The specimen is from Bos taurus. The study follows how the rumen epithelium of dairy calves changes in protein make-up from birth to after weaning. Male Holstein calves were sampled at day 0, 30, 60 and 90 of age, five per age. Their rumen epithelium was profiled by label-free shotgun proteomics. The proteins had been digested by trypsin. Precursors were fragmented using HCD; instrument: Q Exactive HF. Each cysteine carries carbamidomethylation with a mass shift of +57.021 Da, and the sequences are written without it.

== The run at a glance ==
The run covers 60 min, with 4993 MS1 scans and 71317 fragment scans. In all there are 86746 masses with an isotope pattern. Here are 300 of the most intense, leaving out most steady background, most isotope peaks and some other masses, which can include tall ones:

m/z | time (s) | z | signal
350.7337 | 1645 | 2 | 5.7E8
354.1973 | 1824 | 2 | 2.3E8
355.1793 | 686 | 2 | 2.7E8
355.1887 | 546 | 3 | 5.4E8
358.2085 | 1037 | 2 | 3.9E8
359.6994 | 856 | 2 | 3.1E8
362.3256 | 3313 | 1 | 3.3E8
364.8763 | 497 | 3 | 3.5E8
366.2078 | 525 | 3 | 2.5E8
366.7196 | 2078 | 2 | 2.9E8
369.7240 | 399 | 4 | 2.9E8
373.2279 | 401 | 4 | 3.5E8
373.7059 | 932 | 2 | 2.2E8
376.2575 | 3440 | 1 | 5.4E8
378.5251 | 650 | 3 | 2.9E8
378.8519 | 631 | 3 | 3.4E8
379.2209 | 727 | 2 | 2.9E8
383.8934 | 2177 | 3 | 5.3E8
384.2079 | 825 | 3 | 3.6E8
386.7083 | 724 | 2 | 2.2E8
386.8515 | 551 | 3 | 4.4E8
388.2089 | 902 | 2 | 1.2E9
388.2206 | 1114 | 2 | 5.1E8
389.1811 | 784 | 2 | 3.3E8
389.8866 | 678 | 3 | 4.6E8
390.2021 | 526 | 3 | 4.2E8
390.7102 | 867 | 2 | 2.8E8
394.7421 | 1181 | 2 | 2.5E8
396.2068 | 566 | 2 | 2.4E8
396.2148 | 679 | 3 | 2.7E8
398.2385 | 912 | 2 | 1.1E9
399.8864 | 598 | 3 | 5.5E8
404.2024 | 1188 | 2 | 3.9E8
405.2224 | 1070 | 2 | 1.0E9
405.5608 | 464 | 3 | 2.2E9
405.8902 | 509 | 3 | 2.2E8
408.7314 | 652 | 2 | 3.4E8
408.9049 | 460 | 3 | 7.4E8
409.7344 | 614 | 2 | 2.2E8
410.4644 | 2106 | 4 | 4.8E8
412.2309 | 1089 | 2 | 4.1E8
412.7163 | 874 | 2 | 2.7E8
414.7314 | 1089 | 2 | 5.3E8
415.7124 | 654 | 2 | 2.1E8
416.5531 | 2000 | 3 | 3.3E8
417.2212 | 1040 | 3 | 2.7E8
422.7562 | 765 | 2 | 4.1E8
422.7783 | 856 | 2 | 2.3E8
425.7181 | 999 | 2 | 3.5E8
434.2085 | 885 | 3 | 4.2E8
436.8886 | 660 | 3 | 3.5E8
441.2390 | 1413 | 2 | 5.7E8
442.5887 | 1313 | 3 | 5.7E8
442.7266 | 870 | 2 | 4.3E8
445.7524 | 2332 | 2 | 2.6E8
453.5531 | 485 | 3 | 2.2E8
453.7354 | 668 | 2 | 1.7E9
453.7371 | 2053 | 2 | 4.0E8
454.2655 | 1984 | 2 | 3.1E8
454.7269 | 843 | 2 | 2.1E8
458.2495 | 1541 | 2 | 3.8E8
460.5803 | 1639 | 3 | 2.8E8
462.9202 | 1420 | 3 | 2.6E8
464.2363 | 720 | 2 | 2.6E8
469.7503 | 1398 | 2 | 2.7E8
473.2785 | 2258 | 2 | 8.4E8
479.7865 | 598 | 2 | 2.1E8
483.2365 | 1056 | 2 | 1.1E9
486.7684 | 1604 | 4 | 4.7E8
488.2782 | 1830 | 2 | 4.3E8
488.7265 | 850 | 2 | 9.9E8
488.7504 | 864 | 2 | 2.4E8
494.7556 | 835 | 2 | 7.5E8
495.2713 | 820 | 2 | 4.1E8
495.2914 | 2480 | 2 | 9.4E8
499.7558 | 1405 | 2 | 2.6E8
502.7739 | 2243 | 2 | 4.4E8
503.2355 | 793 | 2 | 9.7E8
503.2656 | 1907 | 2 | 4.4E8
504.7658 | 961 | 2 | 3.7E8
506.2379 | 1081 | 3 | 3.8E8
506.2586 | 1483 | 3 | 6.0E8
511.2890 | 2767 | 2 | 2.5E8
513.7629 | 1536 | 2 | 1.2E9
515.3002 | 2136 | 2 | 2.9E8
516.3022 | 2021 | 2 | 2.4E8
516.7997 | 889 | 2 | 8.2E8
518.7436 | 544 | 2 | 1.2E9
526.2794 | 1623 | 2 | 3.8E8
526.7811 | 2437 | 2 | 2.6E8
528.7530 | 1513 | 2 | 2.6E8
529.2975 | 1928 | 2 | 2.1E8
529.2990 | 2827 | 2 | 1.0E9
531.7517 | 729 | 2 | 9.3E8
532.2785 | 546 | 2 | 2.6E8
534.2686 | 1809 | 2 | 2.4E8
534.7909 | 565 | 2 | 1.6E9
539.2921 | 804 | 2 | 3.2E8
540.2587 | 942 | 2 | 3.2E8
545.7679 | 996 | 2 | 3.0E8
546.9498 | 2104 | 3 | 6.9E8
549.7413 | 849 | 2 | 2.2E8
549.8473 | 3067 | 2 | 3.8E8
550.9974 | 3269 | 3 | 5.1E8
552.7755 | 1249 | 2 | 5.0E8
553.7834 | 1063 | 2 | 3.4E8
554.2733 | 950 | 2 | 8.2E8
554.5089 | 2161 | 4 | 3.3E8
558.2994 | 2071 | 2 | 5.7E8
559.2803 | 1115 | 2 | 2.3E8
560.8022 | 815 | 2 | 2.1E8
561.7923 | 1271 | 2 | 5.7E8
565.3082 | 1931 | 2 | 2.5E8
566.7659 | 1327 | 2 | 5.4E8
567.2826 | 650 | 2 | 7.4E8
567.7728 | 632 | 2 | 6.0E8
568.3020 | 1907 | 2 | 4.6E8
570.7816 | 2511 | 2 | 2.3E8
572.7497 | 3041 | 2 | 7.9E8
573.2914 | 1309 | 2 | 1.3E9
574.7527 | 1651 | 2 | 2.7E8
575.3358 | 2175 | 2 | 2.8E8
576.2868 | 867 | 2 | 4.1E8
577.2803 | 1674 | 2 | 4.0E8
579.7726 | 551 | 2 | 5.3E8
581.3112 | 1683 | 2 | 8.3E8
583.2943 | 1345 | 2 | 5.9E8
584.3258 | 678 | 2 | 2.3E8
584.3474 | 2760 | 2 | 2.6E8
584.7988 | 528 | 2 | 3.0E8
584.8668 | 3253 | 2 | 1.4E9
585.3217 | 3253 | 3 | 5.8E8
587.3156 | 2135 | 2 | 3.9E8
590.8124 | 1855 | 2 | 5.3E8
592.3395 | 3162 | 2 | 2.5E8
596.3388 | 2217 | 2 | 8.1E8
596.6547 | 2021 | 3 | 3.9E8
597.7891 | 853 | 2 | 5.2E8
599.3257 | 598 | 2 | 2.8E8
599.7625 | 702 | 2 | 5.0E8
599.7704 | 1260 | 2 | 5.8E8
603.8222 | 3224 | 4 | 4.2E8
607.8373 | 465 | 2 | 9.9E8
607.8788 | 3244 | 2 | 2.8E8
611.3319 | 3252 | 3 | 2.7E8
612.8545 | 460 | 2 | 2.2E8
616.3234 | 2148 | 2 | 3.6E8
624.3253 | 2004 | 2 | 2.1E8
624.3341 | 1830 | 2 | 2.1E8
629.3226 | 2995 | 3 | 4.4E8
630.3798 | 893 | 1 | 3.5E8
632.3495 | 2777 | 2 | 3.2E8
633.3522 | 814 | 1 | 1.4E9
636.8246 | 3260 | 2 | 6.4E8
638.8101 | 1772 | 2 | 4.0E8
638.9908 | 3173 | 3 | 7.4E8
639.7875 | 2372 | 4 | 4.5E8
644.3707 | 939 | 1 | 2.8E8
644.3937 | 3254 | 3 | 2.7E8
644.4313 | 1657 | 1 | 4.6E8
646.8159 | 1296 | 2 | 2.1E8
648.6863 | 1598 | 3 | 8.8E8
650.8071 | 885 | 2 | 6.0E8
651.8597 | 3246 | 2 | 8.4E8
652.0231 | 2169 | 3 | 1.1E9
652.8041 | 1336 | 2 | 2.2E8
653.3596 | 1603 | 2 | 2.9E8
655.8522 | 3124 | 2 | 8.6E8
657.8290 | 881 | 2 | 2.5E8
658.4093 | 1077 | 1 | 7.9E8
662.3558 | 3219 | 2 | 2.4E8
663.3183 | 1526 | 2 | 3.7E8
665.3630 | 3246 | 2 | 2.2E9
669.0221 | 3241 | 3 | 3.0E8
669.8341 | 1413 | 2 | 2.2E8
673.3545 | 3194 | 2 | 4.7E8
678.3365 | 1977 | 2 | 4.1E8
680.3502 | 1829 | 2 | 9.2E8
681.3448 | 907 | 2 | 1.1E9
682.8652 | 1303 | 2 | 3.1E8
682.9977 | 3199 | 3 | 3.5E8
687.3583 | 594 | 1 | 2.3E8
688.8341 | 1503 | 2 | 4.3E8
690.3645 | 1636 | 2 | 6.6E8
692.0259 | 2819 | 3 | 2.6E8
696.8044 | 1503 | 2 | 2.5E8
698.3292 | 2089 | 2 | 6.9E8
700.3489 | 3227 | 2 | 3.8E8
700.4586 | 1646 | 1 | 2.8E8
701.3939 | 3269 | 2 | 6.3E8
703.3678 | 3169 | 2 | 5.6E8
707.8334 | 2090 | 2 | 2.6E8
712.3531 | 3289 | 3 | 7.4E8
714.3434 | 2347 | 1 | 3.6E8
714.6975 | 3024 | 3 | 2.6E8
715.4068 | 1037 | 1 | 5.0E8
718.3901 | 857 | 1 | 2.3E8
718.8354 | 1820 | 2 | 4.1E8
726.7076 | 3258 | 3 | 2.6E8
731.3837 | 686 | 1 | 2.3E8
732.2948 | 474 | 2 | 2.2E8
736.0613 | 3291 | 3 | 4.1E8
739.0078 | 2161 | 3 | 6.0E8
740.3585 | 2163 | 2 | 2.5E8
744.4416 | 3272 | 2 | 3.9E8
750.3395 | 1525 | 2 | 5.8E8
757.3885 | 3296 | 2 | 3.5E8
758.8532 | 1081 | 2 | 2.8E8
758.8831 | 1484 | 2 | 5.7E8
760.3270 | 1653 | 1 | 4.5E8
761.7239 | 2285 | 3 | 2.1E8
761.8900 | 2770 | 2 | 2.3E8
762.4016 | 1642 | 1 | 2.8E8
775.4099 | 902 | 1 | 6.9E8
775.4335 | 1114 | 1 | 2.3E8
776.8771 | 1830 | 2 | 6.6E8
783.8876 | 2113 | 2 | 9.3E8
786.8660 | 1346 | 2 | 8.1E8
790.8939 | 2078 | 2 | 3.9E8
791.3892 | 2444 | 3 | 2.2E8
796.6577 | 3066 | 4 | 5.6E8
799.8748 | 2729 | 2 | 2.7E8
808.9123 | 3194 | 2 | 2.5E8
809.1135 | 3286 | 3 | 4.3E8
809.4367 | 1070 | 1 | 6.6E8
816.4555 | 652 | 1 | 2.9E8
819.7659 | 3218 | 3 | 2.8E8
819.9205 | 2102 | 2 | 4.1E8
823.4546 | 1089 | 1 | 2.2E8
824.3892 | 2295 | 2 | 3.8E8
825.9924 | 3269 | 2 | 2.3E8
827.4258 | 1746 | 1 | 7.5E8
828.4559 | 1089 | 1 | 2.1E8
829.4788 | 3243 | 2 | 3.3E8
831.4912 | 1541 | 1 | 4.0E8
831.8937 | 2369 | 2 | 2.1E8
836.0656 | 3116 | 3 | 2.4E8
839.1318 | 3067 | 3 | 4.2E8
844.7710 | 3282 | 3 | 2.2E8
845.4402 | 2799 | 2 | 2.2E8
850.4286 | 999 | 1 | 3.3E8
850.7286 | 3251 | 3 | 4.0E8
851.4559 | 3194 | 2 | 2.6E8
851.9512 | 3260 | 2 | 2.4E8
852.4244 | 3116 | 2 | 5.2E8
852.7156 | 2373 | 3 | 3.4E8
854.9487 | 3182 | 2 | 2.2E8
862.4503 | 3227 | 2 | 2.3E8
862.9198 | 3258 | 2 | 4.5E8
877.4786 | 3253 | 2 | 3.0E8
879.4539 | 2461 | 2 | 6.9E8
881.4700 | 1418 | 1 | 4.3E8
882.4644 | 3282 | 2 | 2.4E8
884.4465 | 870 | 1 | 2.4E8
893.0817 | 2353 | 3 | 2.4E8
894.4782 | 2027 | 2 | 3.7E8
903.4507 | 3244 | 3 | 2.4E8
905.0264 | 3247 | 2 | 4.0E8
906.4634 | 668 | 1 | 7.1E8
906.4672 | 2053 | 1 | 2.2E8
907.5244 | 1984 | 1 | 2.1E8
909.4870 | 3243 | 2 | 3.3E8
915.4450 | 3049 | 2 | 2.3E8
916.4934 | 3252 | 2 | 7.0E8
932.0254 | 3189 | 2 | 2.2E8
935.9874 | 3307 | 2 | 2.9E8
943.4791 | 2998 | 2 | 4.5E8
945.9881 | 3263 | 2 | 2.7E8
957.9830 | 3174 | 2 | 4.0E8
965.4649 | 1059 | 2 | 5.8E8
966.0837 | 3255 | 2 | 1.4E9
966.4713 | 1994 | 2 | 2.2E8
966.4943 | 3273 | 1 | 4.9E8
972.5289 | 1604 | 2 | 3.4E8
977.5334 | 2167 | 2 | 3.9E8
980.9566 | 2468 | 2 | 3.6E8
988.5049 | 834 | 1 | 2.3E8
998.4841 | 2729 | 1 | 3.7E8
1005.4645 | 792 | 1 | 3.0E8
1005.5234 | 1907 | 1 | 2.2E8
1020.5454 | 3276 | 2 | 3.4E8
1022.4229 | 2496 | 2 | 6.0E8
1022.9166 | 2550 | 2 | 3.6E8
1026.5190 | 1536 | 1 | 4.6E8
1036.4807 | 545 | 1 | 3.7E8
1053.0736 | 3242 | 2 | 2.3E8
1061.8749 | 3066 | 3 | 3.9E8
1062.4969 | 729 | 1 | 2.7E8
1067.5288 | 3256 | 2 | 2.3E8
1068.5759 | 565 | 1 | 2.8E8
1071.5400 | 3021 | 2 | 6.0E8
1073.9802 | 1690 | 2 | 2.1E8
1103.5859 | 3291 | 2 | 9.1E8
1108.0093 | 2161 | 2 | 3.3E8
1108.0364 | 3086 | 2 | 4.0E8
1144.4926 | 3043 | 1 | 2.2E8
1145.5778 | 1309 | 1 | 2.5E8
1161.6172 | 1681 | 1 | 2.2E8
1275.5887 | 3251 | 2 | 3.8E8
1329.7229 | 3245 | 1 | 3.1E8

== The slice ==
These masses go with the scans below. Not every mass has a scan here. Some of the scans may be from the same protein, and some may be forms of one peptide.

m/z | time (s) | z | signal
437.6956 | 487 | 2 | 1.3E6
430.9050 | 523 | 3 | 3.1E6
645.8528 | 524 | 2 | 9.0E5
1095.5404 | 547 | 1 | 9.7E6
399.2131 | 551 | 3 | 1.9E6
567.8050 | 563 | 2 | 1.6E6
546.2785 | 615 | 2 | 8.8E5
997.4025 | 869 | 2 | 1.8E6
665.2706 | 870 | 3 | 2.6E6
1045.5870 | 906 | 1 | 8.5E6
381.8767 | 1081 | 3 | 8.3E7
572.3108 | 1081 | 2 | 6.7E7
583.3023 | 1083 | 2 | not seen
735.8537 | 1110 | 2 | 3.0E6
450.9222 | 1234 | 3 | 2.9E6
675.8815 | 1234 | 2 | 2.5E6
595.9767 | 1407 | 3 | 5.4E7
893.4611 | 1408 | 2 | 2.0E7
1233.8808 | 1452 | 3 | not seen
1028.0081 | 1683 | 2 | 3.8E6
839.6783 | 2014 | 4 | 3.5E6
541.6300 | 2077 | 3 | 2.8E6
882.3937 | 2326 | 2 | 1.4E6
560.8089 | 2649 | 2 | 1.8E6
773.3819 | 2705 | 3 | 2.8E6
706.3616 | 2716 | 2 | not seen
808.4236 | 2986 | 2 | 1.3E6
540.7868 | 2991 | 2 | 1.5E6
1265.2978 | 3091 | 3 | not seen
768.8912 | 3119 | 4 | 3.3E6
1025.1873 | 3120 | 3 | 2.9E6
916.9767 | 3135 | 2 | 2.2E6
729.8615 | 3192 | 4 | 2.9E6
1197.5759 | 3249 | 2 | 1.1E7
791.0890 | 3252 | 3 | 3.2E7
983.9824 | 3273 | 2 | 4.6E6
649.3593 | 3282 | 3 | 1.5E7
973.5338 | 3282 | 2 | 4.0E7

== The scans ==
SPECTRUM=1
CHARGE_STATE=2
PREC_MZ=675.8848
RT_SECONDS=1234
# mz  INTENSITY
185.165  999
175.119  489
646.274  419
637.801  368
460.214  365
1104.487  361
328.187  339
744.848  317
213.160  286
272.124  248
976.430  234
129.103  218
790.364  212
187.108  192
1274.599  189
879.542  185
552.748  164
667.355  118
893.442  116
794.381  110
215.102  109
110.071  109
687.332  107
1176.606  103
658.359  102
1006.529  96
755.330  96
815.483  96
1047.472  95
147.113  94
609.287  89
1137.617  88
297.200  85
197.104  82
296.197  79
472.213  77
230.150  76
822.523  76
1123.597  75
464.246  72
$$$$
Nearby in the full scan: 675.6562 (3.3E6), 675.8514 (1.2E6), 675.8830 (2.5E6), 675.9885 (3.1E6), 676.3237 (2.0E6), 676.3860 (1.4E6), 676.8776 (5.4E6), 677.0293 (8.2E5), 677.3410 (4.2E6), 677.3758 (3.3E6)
Peak annotations:
y1 +R 175.12
y8 822.52
y9 +G 879.54
y11 +EE 1137.62
b4 472.21
b8 794.38
b9 +V 893.44
b10 +I 1006.53
b2-NH3 197.10
precursor-NH3++ 667.36
Interpretation: GREEGPPAVIVAR, 0.90
Protein: Collagen alpha-1(VII) chain (COL7A1, A0AAA9TK71)

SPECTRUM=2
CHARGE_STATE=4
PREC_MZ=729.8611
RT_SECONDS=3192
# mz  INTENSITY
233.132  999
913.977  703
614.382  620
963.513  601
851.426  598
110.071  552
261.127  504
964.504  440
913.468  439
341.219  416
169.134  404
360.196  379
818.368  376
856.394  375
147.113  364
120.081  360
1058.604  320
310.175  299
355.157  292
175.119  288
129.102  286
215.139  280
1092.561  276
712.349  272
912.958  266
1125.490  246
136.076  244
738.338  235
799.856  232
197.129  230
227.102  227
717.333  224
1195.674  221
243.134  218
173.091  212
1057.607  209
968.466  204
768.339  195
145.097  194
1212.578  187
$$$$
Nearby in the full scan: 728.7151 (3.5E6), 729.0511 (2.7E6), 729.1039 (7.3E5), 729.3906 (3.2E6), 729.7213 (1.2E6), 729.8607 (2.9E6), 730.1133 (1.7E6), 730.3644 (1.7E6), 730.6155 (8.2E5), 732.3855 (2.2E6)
Peak annotations:
y1 +K 147.11
y2 +Y 310.18
y6 768.34
y9 +DLE 1125.49
y13++ 799.86
y14++ +L 856.39
y15++ +L 912.96
b2 +LE 243.13
b7 738.34
b8 +L 851.43
b9 +L 964.50
b10 +Q 1092.56
y1-H2O 129.10
y16-NH3++ 968.47
a2 215.14
imm. H 110.07
imm. Y 136.08
Interpretation: LEAAHTDLLQLLESEKDLEEAEEYK, 0.90
Protein: Tubulin-specific chaperone A (TBCA, P48427)

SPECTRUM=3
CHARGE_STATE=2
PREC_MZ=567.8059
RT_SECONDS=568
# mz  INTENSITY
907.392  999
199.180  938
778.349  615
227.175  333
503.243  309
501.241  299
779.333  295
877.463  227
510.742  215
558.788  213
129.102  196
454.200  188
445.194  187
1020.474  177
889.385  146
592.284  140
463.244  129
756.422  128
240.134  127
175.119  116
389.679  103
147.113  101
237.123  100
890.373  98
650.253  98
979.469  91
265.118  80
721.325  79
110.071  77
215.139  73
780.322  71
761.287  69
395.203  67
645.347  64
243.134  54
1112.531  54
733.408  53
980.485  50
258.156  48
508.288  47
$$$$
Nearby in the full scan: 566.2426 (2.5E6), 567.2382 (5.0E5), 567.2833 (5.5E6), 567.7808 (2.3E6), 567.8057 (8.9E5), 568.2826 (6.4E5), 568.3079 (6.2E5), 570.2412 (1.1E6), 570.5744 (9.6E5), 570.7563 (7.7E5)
Peak annotations:
y1 +K 147.11
y7 733.41
y9 +GS 877.46
y1-H2O 129.10
b2-H2O 240.13
precursor-H2O++ 558.79
Interpretation: EKGSSASEVLK, 0.90
Protein: Solute carrier family 25 member 3 (SLC25A3, P12234)

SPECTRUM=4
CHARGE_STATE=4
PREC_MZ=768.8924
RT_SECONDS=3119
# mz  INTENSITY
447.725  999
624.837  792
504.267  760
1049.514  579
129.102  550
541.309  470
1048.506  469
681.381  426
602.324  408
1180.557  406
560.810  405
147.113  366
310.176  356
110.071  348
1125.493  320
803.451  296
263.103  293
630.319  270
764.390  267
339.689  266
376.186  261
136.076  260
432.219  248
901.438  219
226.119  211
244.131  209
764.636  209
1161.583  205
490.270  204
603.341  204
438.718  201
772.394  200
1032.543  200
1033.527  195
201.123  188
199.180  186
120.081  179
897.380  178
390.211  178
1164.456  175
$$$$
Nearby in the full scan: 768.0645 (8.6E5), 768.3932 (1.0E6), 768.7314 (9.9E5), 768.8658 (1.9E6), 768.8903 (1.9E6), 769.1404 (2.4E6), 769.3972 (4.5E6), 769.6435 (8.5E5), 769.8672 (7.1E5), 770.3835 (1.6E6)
Against scan 2, this peptide measures about 156.13 Da heavier. Shared peaks include scan 2's y1, y2 and y9.
Peak annotations:
y1 +K 147.11
y2 +Y 310.18
y7 897.38
y9 +DL 1125.49
b5 541.31
b6++ +H 339.69
b7++ +T 390.21
b8++ +D 447.73
b9++ +L 504.27
b10++ +L 560.81
b11++ +Q 624.84
b12++ +L 681.38
y1-H2O 129.10
b8-H2O++ 438.72
precursor-H2O++++ 764.39
precursor-NH3++++ 764.64
KD internal 244.13
imm. H 110.07
imm. Y 136.08
Interpretation: RLEAAHTDLLQLLESEKDLEEAEEYK, 0.90
Protein: Tubulin-specific chaperone A (TBCA, P48427)

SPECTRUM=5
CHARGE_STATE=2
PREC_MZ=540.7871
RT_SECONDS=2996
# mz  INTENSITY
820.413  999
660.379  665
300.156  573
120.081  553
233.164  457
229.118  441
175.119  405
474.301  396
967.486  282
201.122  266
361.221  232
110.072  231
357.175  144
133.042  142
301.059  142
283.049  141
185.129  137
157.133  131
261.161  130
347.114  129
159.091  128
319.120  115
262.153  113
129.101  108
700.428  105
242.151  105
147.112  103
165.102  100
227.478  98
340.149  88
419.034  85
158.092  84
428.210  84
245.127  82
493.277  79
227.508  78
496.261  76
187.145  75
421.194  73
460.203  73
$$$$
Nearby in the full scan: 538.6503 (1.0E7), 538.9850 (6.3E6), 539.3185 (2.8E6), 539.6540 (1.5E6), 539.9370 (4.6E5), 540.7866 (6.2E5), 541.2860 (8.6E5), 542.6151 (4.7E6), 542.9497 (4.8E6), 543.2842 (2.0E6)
Peak annotations:
y1 +R 175.12
y2 +S 262.15
y3 +V 361.22
y4 +I 474.30
y5 +W 660.38
y6 +C 820.41
y7 +F 967.49
b2 +LF 261.16
b3 +C 421.19
y1-NH3 158.09
y2-NH3 245.13
a2 233.16
CWI internal 460.20
imm. F 120.08
imm. C(cam) 133.04
imm. W 159.09
Interpretation: LFCWIVSR, 0.99
Protein: Unconventional myosin-Id (MYO1D, Q17R14)

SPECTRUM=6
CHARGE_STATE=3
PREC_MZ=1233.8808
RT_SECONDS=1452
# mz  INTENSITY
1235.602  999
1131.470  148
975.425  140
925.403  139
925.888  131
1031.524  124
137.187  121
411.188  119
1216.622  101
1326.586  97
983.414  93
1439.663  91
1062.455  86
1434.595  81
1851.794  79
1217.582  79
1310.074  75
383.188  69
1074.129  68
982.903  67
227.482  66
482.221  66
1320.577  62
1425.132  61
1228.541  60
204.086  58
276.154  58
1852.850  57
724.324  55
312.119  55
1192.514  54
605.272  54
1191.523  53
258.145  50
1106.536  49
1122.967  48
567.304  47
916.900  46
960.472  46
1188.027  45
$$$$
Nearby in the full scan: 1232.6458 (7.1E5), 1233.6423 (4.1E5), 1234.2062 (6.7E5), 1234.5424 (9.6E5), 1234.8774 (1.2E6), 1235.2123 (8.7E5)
Peak annotations:
y2 +EK 276.15
y5 +EAE 605.27
y9 975.43
y10 +S 1062.46
y11 +E 1191.52
y13 +NE 1434.60
y17++ 925.40
b3 +(pyro)-QAE 312.12
b4 +V 411.19
b5 +A 482.22
b7 +NQ 724.32
b12 1326.59
b13 +L 1439.66
y2-H2O 258.15
y17-NH3++ 916.90
Interpretation: (pyro)-QAEVANQETKEDLPAENGETKNEESPASDEAEEK, 0.90
Protein: Non-histone chromosomal protein HMG-14 (HMGN1, P02316)

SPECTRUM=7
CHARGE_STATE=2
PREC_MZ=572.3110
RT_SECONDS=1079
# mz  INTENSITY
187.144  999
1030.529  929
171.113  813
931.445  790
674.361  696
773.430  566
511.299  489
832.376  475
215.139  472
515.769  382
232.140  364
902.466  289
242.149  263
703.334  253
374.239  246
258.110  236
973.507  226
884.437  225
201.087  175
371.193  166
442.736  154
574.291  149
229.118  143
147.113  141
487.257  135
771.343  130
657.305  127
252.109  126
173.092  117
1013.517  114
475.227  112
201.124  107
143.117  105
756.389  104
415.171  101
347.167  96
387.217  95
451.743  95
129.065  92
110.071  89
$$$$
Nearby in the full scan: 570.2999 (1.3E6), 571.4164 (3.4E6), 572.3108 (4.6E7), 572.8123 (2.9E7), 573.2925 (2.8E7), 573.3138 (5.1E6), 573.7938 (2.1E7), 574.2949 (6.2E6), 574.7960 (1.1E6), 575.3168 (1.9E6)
Peak annotations:
y1 +K 147.11
y3 +NL 374.24
y4 +H 511.30
y5 +Y 674.36
y6 +V 773.43
y6++ 387.22
y7 +E 902.47
y7++ 451.74
y8 +A 973.51
y8++ 487.26
y9 +G 1030.53
y9++ 515.77
b2 +IG 171.11
b3 +A 242.15
b4 +E 371.19
y7-H2O++ 442.74
a2 143.12
GA internal 129.07
AE-CO internal 173.09
AE internal 201.09
EV-CO internal 201.12
EV internal 229.12
HN internal 252.11
GAE internal 258.11
YHN internal 415.17
imm. H 110.07
Interpretation: IGAEVYHNLK, 0.99
Protein: Alpha-enolase (ENO1, Q9XSJ4)
Looks chimeric with: TIVEEVQDGR (2+), giving b2 215.14, y2 232.14, y3 347.17, y4 475.23, y5 574.29, y6 703.33, y7 832.38, y8 931.45

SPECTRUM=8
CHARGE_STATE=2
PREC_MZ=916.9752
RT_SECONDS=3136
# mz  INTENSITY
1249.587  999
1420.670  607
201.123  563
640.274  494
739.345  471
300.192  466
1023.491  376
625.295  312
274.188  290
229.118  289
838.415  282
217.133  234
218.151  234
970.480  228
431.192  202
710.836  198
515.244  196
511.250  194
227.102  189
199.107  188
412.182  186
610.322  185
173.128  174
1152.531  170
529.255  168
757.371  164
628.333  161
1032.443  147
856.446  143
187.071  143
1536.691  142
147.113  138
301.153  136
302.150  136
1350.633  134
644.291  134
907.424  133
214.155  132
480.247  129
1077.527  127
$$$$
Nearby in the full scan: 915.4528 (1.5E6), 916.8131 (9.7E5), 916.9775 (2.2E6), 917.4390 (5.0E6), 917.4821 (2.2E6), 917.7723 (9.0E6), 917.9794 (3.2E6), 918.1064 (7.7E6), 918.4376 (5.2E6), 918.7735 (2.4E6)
Peak annotations:
y2 +VR 274.19
y13 1420.67
y13++ 710.84
b2 +SL 201.12
b3 +V 300.19
y11-NH3++ 625.30
a2 173.13
QTA internal 301.15
Interpretation: SLVLPGSQTAFDLDDVR, 0.90
Protein: Collagen alpha-1(VII) chain (COL7A1, A0AAA9TK71)
Looks chimeric with: IDATQVEVNPFGETPEGQVVCFDAK (3+), giving y1 147.11, y2 218.15, b2 229.12, y4 480.25, b6 628.33, y5 640.27, y6 739.35, b7 757.37, y7 838.42, b8 856.45, b9 970.48, y9 1023.49, y10 1152.53, y11 1249.59, y12 1350.63, y14 1536.69

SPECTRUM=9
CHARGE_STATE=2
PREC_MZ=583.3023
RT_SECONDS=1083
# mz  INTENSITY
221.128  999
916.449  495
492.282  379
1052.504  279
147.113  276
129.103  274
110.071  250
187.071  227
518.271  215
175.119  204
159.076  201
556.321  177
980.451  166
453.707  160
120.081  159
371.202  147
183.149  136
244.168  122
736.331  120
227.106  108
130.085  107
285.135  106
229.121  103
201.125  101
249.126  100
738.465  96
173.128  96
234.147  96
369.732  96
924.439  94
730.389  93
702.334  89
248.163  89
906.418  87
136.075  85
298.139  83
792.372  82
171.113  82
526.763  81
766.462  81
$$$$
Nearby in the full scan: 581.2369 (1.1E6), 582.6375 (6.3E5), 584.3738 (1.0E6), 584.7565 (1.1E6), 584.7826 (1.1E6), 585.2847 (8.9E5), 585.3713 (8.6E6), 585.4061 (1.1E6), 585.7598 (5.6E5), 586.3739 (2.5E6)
Against scan 7, this peptide measures about 21.98 Da heavier. Shared peaks include scan 7's b2 and y1. Shifted by that mass, divided by the ion's charge: that scan's y7 to 924.44, y9 to 1052.50, y9++ to 526.76.
Peak annotations:
y1 +K 147.11
y7 924.44
y9 +GA 1052.50
y9++ 526.76
b2 +IG 171.11
b7 792.37
b8 +N 906.42
b8++ 453.71
y1-H2O 129.10
y1-NH3 130.09
imm. H 110.07
imm. Y 136.08
Interpretation: IGAEVYHNLK + a sodium ion in place of a proton (+21.982 Da) (site open), 0.90
Protein: Alpha-enolase (ENO1, Q9XSJ4)

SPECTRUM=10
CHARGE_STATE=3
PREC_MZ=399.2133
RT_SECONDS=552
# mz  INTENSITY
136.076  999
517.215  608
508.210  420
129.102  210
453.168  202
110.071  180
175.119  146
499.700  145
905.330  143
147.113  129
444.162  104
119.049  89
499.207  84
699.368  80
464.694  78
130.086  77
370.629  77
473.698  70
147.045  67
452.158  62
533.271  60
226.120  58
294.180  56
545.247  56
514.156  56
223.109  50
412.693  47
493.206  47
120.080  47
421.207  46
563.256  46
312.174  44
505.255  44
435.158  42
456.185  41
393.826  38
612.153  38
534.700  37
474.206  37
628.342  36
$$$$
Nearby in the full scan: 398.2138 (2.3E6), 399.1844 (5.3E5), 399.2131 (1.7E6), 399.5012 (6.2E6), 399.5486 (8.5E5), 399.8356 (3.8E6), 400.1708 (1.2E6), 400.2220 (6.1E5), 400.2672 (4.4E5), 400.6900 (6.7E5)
Peak annotations:
y1 +K 147.11
b6 563.26
y1-H2O 129.10
y1-NH3 130.09
b6-H2O 545.25
imm. H 110.07
Interpretation: (+26)-EGVHGGMINKK, 0.30
Protein: Profilin-1 (PFN1, P02584), if the peptide is right

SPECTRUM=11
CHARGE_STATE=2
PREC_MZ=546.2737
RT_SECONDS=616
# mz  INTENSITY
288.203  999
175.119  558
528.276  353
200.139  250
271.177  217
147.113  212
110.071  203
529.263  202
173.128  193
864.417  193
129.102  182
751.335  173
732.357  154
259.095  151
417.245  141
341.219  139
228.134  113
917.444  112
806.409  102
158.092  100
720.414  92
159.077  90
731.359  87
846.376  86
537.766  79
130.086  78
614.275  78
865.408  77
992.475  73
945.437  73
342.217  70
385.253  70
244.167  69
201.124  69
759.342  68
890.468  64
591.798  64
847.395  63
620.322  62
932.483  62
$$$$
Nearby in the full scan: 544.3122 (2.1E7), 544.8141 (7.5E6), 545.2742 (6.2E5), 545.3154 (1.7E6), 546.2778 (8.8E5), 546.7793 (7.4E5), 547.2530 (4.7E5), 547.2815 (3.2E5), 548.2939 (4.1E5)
Peak annotations:
y1 +K 147.11
y6 614.28
y7 +H 751.34
y8 +I 864.42
b2 +NI 228.13
b3 +I 341.22
b7 759.34
b8 +S 846.38
b9 +V 945.44
y1-H2O 129.10
y1-NH3 130.09
y8-NH3 847.40
a2 200.14
a9 917.44
precursor-NH3++ 537.77
imm. H 110.07
Interpretation: NIIHGSDSVK with a sodium ion in place of a proton (+21.982 Da); the site is not settled, 0.90
Protein: Nucleoside diphosphate kinase B (NME2, Q3T0Q4)

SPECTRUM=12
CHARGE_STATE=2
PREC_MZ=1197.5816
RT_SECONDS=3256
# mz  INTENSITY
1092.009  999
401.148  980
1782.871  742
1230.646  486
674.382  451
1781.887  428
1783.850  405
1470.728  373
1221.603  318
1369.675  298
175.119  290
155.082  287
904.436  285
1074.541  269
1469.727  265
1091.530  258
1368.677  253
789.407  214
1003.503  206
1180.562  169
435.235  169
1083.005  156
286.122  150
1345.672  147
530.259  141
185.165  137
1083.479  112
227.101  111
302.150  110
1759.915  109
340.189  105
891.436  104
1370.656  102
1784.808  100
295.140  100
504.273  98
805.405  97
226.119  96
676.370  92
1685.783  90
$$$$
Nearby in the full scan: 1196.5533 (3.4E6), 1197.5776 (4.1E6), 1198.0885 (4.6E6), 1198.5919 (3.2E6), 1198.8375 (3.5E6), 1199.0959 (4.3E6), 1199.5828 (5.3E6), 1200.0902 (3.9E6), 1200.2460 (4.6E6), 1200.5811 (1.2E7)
Peak annotations:
y1 +R 175.12
y4 +SLE 504.27
y6 +GL 674.38
y7 +D 789.41
y8 +D 904.44
y9 +V 1003.50
y10 +A 1074.54
y11 +F 1221.60
y12 +F 1368.68
y13 +T 1469.73
y16++ +PSQ 891.44
y20-NH3++ 1083.01
a2 185.17
PGM internal 286.12
PGMD internal 401.15
y12 isotope 1369.68
y13 isotope 1470.73
Interpretation: LVPGMDPSQTFFAVDDGLSLER, 0.99
Protein: Collagen alpha-1(VII) chain (COL7A1, A0AAA9TK71)

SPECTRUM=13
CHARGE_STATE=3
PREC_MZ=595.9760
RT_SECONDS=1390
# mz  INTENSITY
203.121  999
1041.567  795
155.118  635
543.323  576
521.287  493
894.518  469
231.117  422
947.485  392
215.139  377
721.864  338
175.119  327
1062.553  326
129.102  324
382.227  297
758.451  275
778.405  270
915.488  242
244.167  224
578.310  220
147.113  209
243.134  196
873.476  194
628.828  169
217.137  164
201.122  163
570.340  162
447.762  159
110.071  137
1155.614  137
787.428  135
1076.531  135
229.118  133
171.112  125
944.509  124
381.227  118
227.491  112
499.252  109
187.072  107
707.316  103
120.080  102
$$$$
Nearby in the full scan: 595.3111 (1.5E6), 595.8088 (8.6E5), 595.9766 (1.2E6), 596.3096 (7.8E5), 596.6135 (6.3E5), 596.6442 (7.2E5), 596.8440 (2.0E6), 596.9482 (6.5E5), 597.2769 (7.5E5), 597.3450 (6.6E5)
Peak annotations:
y1 +R 175.12
y5 543.32
y7 +SK 758.45
y8 +D 873.48
y9 +A 944.51
y10 +P 1041.57
y10++ 521.29
y11 +N 1155.61
y11++ 578.31
y12++ +T 628.83
y14++ +GE 721.86
y15++ +L 778.41
b2 +VM 231.12
a2 203.12
LG internal 171.11
GE internal 187.07
TI internal 215.14
PADSK internal 499.25
Interpretation: VMLGETNPADSKPGTIR, 0.99
Protein: Nucleoside diphosphate kinase B (NME2, Q3T0Q4) (or a close relative)

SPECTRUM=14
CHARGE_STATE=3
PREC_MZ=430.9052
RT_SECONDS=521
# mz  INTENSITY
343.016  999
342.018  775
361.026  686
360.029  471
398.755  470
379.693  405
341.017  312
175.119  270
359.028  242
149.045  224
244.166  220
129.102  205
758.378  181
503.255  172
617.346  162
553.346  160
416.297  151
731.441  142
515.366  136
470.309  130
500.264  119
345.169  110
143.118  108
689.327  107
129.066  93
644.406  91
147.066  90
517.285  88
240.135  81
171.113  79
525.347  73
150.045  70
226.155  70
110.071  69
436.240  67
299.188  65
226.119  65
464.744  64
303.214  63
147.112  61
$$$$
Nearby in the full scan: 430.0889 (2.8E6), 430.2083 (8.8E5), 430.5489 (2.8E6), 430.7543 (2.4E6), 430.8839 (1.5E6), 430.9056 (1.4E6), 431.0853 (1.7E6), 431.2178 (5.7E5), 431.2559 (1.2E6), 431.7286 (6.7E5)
Peak annotations:
y1 +R 175.12
y2 +K 303.21
y3 +L 416.30
y4 +V 515.37
y5 +E 644.41
y6 +S 731.44
y10++ 517.29
b2-H2O 240.14
Interpretation: EKGSSASEVLKR, 0.90
Protein: Solute carrier family 25 member 3 (SLC25A3, P12234)

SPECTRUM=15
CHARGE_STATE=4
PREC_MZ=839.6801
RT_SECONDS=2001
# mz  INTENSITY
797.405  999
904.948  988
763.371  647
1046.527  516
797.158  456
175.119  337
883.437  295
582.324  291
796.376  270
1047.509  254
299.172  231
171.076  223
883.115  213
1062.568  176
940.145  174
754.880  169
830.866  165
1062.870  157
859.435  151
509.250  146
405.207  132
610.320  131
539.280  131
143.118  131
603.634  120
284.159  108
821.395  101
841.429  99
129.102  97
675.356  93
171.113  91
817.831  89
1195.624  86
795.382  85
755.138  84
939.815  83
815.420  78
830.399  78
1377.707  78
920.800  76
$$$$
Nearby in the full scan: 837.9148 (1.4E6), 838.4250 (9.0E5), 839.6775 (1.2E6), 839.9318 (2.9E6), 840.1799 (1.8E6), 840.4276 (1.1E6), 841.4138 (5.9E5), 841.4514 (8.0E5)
Peak annotations:
y1 +R 175.12
y16++ 763.37
y16+++ 509.25
y19++ +P(ox)GL 904.95
y19+++ 603.63
y22++ +P(ox)GI 1046.53
y25++ +P(ox)GK 1195.62
y25+++ 797.41
y28+++ +AGE 883.12
y29+++ +L 920.80
y30+++ +G 939.82
b2 +GL 171.11
b3 +P(ox) 284.16
b6 +GPT 539.28
b15 1377.71
b19++ 859.44
a2 143.12
P(ox)G internal 171.08
P(ox)GK internal 299.17
P(ox)GKP(ox)GI internal 582.32
y30+++ isotope 940.15
Interpretation: GLP(ox)GPTGLAGEP(ox)GKP(ox)GIP(ox)GLP(ox)GPAGSVGEAGRP(ox)GER, 0.30
Protein: Collagen alpha-1(VII) chain (COL7A1, A0AAA9TK71), if the peptide is right

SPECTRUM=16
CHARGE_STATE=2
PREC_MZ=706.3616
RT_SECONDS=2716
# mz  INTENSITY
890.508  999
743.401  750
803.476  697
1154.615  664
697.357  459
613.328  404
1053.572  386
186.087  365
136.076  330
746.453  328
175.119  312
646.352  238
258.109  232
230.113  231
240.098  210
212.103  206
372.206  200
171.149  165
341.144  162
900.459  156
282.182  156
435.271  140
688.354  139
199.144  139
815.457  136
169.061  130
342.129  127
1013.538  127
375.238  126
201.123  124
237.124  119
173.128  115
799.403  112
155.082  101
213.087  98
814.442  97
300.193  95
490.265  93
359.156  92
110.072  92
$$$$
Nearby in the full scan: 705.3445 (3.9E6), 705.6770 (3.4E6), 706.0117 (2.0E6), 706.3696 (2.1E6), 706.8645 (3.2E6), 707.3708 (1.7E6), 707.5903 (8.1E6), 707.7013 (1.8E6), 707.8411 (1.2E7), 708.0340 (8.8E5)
Peak annotations:
y1 +R 175.12
y3 +FL 435.27
y6 +PTL 746.45
y7 +G 803.48
y8 +S 890.51
y9 +Y 1053.57
y10 +T 1154.62
b2 +QE 258.11
b3 +T 359.16
b2-H2O 240.10
b3-H2O 341.14
b3-NH3 342.13
a2 230.11
precursor-H2O++ 697.36
GP internal 155.08
imm. Y 136.08
Interpretation: QETYSGPTLFLR, 0.99
Protein: sn-1-specific diacylglycerol lipase ABHD11 (ABHD11, Q3SZ73)

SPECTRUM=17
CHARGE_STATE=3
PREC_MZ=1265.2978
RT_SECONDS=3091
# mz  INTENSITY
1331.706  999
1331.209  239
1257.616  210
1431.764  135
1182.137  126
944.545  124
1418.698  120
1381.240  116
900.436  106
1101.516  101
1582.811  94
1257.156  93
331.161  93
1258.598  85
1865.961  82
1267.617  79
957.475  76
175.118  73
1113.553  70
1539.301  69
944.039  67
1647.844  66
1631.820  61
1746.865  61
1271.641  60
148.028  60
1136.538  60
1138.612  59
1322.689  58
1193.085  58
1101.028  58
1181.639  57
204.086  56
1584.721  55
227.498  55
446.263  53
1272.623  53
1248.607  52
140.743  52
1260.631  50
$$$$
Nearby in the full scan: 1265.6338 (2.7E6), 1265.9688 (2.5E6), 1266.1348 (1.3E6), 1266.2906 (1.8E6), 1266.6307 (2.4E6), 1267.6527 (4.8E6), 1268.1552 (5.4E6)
Peak annotations:
y1 +R 175.12
y18++ 944.55
y22++ 1138.61
y23++ +S 1182.14
y26++ +PSD 1331.71
y27++ +V 1381.24
y28++ +T 1431.76
y30++ +SQ 1539.30
y31++ +S 1582.81
b25++ 1271.64
y26-H2O++ 1322.69
Interpretation: TDNGLESSQTVPSDSTATDIVGLRPGTSYQ(deam)VAVSALR, 0.65
Protein: Collagen alpha-1(VII) chain (COL7A1, A0AAA9TK71), if the peptide is right

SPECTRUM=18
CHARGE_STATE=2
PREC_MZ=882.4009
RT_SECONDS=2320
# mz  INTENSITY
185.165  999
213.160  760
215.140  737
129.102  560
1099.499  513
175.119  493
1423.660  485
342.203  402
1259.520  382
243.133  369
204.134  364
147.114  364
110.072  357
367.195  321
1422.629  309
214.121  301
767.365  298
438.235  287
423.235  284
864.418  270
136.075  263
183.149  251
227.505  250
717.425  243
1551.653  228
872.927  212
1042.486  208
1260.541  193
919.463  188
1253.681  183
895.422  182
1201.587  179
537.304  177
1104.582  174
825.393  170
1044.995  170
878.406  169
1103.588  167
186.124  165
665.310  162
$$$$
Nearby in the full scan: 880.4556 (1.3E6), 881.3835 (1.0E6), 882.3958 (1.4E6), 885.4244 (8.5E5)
Peak annotations:
y1 +K 147.11
y2 +G 204.13
y3 +Y 367.20
y4 +A 438.24
y5 +V 537.30
y7 +DD 767.37
y8 +Q 895.42
y9 +F 1042.49
y10 +G 1099.50
y11 +C 1259.52
y13 +EY 1551.65
b2 +LV 213.16
b3 +E 342.20
y1-H2O 129.10
y2-H2O 186.12
y8-NH3 878.41
a2 185.17
imm. Y 136.08
Interpretation: LVEYCGFQDDVAYGK, 0.99
Protein: Unconventional myosin-Id (MYO1D, Q17R14)

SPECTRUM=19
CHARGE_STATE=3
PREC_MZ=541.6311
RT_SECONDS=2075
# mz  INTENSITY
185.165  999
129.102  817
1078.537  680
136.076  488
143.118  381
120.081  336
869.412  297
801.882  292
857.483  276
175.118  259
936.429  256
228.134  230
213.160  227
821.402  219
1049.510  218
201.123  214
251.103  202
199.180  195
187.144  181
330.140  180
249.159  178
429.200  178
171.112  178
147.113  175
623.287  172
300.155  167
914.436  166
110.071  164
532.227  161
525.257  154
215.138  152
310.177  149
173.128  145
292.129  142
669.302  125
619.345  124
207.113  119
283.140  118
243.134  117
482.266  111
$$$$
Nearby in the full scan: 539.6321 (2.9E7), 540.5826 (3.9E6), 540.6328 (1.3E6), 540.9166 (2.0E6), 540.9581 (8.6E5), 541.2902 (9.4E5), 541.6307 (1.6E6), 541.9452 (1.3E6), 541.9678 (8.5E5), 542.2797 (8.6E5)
Peak annotations:
y1 +K 147.11
y2 +Y 310.18
y4 +TA 482.27
y9 1078.54
b2 +VI 213.16
y1-H2O 129.10
a2 185.17
imm. F 120.08
imm. Y 136.08
Interpretation: VIGFKPEEIQTAYK, 0.90
Protein: Unconventional myosin-Id (MYO1D, Q17R14)
Looks chimeric with: GLGAYIIDSDHLGHR (3+), giving b2 171.11, y1 175.12, b3 228.13, y5 619.35, y7 821.40, y8 936.43, y9 1049.51

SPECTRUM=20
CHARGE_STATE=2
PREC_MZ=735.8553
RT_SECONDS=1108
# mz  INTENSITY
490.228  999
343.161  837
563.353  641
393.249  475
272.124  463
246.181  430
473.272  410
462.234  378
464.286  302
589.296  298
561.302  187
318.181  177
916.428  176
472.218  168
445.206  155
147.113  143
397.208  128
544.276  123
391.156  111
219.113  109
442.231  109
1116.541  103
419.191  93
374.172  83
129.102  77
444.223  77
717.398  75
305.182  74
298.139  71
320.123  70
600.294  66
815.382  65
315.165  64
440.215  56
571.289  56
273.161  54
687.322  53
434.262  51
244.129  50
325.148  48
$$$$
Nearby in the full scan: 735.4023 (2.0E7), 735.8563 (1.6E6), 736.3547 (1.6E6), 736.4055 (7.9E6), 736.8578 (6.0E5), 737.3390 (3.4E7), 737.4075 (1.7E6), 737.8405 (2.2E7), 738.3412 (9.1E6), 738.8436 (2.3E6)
Peak annotations:
y5 600.29
y6 +S 687.32
y7 +Q 815.38
y8 +T 916.43
y10 +SI 1116.54
Interpretation: GPEASITQSPACPR, 0.90
Protein: Collagen alpha-1(VII) chain (COL7A1, A0AAA9TK71)

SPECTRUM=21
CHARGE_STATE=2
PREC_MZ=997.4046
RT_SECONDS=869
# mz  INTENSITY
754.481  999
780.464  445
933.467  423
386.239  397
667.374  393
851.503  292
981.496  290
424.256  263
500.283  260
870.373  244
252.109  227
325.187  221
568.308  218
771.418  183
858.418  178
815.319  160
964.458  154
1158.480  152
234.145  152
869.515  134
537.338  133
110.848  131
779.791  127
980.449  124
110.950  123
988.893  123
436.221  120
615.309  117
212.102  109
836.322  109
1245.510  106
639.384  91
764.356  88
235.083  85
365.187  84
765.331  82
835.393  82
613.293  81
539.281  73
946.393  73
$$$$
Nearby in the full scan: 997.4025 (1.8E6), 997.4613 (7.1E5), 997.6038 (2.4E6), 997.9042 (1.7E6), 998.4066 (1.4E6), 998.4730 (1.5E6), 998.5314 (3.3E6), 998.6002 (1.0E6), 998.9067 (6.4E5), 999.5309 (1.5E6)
Peak annotations:
y2 +SK 234.15
y3 +M 365.19
y4 +A 436.22
y8 946.39
y10 +PD 1158.48
y11 +S 1245.51
b2 +NH 252.11
b8 836.32
b14++ 779.79
b15++ +A 815.32
b2-NH3 235.08
precursor-NH3++ 988.89
Interpretation: NHGESSHSPDMSYEAMSK, 0.90
Protein: sn-1-specific diacylglycerol lipase ABHD11 (ABHD11, Q3SZ73)

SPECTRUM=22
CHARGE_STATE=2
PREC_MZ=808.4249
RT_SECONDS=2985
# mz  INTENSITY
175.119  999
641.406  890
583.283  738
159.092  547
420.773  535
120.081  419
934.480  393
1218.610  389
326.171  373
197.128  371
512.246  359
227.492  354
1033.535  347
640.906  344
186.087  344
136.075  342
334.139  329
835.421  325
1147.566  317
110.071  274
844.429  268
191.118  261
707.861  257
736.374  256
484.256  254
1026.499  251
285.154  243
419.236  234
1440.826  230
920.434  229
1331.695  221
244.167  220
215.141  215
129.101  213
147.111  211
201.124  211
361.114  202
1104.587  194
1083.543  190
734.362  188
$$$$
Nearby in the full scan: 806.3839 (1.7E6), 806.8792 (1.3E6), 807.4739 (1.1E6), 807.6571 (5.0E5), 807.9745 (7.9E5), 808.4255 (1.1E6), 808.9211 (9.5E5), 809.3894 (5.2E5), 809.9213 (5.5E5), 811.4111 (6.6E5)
Peak annotations:
y1 +R 175.12
y3 +PF 419.24
y7 920.43
y8 +I 1033.54
y9 +N 1147.57
y10 +A 1218.61
y11 +I 1331.70
b2 +AN 186.09
b3 +V 285.15
imm. F 120.08
Interpretation: ANVIANINNCLPFR, 0.99
Protein: Tumor necrosis factor alpha-induced protein 2 (LOC112443175, A0A3Q1M7I6)

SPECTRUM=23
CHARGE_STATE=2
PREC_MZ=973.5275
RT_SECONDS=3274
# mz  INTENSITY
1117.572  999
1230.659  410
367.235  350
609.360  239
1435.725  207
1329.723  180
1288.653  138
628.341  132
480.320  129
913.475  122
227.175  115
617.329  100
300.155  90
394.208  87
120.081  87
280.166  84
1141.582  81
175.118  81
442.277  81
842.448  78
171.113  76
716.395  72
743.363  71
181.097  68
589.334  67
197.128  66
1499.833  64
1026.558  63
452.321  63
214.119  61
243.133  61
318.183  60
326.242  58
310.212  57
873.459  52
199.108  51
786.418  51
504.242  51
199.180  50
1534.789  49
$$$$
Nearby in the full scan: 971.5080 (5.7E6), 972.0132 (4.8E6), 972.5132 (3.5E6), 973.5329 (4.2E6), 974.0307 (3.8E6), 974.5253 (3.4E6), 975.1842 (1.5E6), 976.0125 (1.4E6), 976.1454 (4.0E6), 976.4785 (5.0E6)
Peak annotations:
y1 +R 175.12
y9 786.42
y10 +S 873.46
y12 +PF 1117.57
y13 +L 1230.66
y14 +V 1329.72
y16 +GL 1499.83
b3 +GFL 318.18
b5 +EG 504.24
b6 +L 617.33
b7 +V 716.40
a6 589.33
GL internal 171.11
LE internal 243.13
LEG internal 300.16
VLP internal 310.21
LVL internal 326.24
imm. F 120.08
Interpretation: GFLEGLVLPFSGAAGAQGVR, 0.90
Protein: Collagen alpha-1(VII) chain (COL7A1, A0AAA9TK71)

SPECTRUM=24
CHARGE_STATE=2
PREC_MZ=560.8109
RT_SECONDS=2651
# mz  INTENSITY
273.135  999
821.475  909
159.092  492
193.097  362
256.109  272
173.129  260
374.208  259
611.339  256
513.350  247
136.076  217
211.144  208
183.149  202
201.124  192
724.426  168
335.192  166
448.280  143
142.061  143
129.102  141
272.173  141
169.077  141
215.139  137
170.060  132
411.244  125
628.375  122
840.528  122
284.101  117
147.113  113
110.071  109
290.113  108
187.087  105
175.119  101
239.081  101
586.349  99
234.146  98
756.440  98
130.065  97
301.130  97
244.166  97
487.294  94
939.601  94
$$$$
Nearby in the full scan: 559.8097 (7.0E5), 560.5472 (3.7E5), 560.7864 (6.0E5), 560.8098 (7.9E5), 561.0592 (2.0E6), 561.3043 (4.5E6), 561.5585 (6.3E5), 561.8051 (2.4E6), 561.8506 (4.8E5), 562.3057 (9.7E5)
Peak annotations: nothing assigned
Interpretation: no peptide assigned

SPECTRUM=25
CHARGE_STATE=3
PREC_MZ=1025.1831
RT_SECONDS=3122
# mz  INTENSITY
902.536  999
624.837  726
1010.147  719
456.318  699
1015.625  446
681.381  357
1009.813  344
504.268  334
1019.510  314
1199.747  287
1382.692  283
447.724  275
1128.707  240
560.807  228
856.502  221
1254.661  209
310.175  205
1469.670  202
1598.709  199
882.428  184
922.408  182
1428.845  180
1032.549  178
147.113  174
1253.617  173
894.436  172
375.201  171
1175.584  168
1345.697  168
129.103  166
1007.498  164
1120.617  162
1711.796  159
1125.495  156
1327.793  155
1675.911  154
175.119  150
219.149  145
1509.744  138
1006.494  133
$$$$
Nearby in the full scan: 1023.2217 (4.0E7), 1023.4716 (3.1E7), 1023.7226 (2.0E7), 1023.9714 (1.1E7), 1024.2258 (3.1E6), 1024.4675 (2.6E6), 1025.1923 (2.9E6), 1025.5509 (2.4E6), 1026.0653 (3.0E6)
Peak annotations:
y1 +K 147.11
y2 +Y 310.18
y9 1125.50
y12 +SEK 1469.67
y13 +E 1598.71
y14 +L 1711.80
b8 894.44
b8++ 447.72
b9++ +L 504.27
b10 +L 1120.62
b10++ 560.81
b11++ +Q 624.84
b12++ +L 681.38
y1-H2O 129.10
Interpretation: RLEAAHTDLLQLLESEKDLEEAEEYK selected as M+1, 0.90
Protein: Tubulin-specific chaperone A (TBCA, P48427)

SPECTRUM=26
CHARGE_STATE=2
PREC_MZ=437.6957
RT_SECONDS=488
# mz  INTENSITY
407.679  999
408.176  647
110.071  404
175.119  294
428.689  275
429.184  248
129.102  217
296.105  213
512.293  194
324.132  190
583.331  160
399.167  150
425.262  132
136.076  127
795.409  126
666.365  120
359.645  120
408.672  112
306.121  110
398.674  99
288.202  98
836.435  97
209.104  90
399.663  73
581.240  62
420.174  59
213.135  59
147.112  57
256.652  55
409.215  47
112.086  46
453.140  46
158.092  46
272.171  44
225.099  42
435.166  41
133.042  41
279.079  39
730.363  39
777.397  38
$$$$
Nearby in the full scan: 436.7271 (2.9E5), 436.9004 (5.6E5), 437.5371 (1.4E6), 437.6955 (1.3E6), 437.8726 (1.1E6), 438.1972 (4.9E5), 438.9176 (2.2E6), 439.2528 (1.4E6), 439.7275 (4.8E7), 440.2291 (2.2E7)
Peak annotations: nothing assigned
Interpretation: none found
Part of the spectrum fits: KCYEM(ox)ASHLR (3+), giving y1 175.12, y2 288.20, y3 425.26, y4 512.29, b4 581.24, y5 583.33, y6 730.36

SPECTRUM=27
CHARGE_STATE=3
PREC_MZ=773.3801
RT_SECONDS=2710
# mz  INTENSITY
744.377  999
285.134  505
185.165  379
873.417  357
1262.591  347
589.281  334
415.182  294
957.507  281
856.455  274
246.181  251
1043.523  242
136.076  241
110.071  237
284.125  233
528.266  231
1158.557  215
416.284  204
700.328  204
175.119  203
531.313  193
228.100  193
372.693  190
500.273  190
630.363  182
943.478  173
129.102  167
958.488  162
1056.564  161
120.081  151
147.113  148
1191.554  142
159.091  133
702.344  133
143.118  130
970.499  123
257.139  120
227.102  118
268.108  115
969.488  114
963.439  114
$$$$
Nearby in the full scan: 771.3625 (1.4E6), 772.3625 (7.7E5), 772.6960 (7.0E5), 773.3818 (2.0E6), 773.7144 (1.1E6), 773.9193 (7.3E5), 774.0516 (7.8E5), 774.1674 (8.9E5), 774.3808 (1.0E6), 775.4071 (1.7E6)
Peak annotations:
y1 +R 175.12
y6 744.38
y6++ 372.69
y7 +E 873.42
y9 +GL 1043.52
y10 +D 1158.56
y8-NH3 969.49
a2 185.17
GPE internal 284.13
DGLE internal 415.18
imm. H 110.07
imm. Y 136.08
y8-NH3 isotope 970.50
Interpretation: VLGPEVSSYDLDGLEPATHYR, 0.90
Protein: Collagen alpha-1(VII) chain (COL7A1, A0AAA9TK71)

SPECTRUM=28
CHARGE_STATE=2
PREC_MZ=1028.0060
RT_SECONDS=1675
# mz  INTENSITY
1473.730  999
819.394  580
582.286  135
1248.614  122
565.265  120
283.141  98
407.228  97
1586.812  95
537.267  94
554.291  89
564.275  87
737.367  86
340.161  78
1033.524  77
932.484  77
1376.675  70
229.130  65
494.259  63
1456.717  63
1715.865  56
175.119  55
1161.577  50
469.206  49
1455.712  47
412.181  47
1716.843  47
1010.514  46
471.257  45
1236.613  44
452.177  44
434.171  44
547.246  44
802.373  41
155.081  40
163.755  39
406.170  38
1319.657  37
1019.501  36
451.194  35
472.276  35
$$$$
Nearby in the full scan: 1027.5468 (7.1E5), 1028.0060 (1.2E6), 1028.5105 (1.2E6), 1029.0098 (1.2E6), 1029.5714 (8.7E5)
Peak annotations:
y1 +R 175.12
y5 564.28
y8 +PGT 819.39
y9 +L 932.48
y10 +T 1033.52
y11 +Q 1161.58
y12 +S 1248.61
y13 +A 1319.66
y14 +G 1376.68
y15 +P 1473.73
y15++ 737.37
y16 +L 1586.81
y17 +E 1715.87
b2 +GP 155.08
b4 +GQ 340.16
b5 +E 469.21
b6 +L 582.29
b13 1236.61
y5-NH3 547.25
y8-NH3 802.37
y15-H2O 1455.71
y15-NH3 1456.72
b5-H2O 451.19
b5-NH3 452.18
b6-NH3 565.27
a6 554.29
precursor-NH3++ 1019.50
PGQ internal 283.14
PGQE internal 412.18
Interpretation: GPGQELPGASQTLPGTSSSQR, 0.99
Protein: Collagen alpha-1(VII) chain (COL7A1, A0AAA9TK71)

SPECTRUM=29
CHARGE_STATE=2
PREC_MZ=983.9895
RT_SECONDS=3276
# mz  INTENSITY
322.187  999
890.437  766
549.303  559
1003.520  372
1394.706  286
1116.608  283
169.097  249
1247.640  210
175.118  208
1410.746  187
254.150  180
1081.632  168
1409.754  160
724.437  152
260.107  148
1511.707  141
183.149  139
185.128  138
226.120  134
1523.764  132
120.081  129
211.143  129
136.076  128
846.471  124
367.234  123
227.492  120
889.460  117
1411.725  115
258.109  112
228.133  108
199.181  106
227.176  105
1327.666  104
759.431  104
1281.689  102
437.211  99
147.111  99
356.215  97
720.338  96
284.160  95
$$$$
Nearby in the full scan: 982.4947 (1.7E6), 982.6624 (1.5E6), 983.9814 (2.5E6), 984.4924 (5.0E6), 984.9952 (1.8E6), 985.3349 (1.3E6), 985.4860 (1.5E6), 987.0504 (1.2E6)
Peak annotations:
y1 +R 175.12
y2 +F 322.19
y3 +N(deam) 437.21
y8 890.44
y9 +L 1003.52
y10 +I 1116.61
y11 +M 1247.64
y12 +F 1394.71
y13 +E 1523.76
b2 +LA 185.13
b6 720.34
LP-CO internal 183.15
IL-CO internal 199.18
LP internal 211.14
IL internal 227.18
VGA internal 228.13
PVG internal 254.15
QE internal 258.11
MQ internal 260.11
LPVG internal 367.23
imm. F 120.08
Interpretation: LAMQEFMILPVGAEN(deam)FR, 0.99
Protein: Alpha-enolase (ENO1, Q9XSJ4)

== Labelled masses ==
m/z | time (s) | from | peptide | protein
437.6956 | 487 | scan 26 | no label | -
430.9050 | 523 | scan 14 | EKGSSASEVLKR | SLC25A3
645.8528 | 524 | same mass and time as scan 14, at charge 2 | EKGSSASEVLKR | SLC25A3
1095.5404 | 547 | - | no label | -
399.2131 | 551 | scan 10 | (+26)-EGVHGGMINKK (only a guess) | PFN1, if the peptide is right
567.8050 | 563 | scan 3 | EKGSSASEVLK | SLC25A3
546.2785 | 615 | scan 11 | NIIHGSDSVK + a sodium ion in place of a proton (+21.982 Da) (site open) | NME2
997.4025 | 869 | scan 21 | NHGESSHSPDMSYEAMSK | ABHD11
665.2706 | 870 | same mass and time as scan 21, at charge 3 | NHGESSHSPDMSYEAMSK | ABHD11
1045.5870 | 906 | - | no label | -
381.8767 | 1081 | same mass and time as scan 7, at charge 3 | IGAEVYHNLK | ENO1
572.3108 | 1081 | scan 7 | IGAEVYHNLK | ENO1
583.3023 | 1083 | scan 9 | IGAEVYHNLK with a sodium ion in place of a proton (+21.982 Da); the site is not settled | ENO1
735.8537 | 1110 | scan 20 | GPEASITQSPACPR | COL7A1
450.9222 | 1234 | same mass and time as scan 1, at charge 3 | GREEGPPAVIVAR | COL7A1
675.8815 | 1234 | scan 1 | GREEGPPAVIVAR | COL7A1
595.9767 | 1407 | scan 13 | VMLGETNPADSKPGTIR | NME2 (or a close relative)
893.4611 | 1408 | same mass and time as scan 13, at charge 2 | VMLGETNPADSKPGTIR | NME2 (or a close relative)
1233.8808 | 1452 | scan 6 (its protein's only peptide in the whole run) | (pyro)-QAEVANQETKEDLPAENGETKNEESPASDEAEEK | HMGN1 (rests on one peptide)
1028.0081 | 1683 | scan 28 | GPGQELPGASQTLPGTSSSQR | COL7A1
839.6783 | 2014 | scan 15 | GLP(ox)GPTGLAGEP(ox)GKP(ox)GIP(ox)GLP(ox)GPAGSVGEAGRP(ox)GER (only a guess) | COL7A1, if the peptide is right
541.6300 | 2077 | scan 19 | VIGFKPEEIQTAYK | MYO1D
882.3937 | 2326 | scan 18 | LVEYCGFQDDVAYGK | MYO1D
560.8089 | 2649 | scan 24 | no label | -
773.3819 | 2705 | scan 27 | VLGPEVSSYDLDGLEPATHYR | COL7A1
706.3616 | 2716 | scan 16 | QETYSGPTLFLR | ABHD11
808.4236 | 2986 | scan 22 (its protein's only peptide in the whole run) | ANVIANINNCLPFR | Tumor necrosis factor alpha-induced protein 2 (A0A3Q1M7I6) (rests on one peptide)
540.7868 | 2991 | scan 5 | LFCWIVSR | MYO1D
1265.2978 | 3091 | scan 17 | TDNGLESSQTVPSDSTATDIVGLRPGTSYQ(deam)VAVSALR (uncertain) | COL7A1, if the peptide is right
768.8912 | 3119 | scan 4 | RLEAAHTDLLQLLESEKDLEEAEEYK | TBCA
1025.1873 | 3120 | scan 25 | RLEAAHTDLLQLLESEKDLEEAEEYK selected as M+1 | TBCA
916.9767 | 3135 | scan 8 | SLVLPGSQTAFDLDDVR | COL7A1
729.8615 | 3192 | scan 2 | LEAAHTDLLQLLESEKDLEEAEEYK | TBCA
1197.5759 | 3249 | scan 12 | LVPGMDPSQTFFAVDDGLSLER | COL7A1
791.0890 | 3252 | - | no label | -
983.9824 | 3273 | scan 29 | LAMQEFMILPVGAEN(deam)FR | ENO1
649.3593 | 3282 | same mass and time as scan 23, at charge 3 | GFLEGLVLPFSGAAGAQGVR | COL7A1
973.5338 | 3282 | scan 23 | GFLEGLVLPFSGAAGAQGVR | COL7A1

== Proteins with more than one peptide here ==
- Scans 1, 8, 12, 20, 23, 27 and 28: 7 peptides of Collagen alpha-1(VII) chain (COL7A1, A0AAA9TK71). These scans cover residues 59-78, 547-563, 667-679, 908-928, 991-1011, 1034-1047 and 1200-1221 of its 2930 residues. Scans 15 and 17 may belong here too.
- Scans 2, 4 and 25: 2 peptides of Tubulin-specific chaperone A (TBCA, P48427). These scans cover residues 70-95 of its 108 residues.
- Scans 3 and 14: 2 peptides of Solute carrier family 25 member 3 (SLC25A3, P12234). These scans cover residues 294-305 of its 362 residues.
- Scans 5, 18 and 19: 3 peptides of Unconventional myosin-Id (MYO1D, Q17R14). These scans cover residues 256-269, 351-358 and 662-676 of its 1006 residues.
- Scans 7, 9 and 29: 2 peptides of Alpha-enolase (ENO1, Q9XSJ4). These scans cover residues 163-179 and 184-193 of its 434 residues.
- Scans 11 and 13: 2 peptides of Nucleoside diphosphate kinase B (NME2, Q3T0Q4). These scans cover residues 89-105 and 115-124 of its 152 residues. 1 of the peptides could also come from a close relative.
- Scans 16 and 21: 2 peptides of sn-1-specific diacylglycerol lipase ABHD11 (ABHD11, Q3SZ73). These scans cover residues 92-109 and 241-252 of its 303 residues.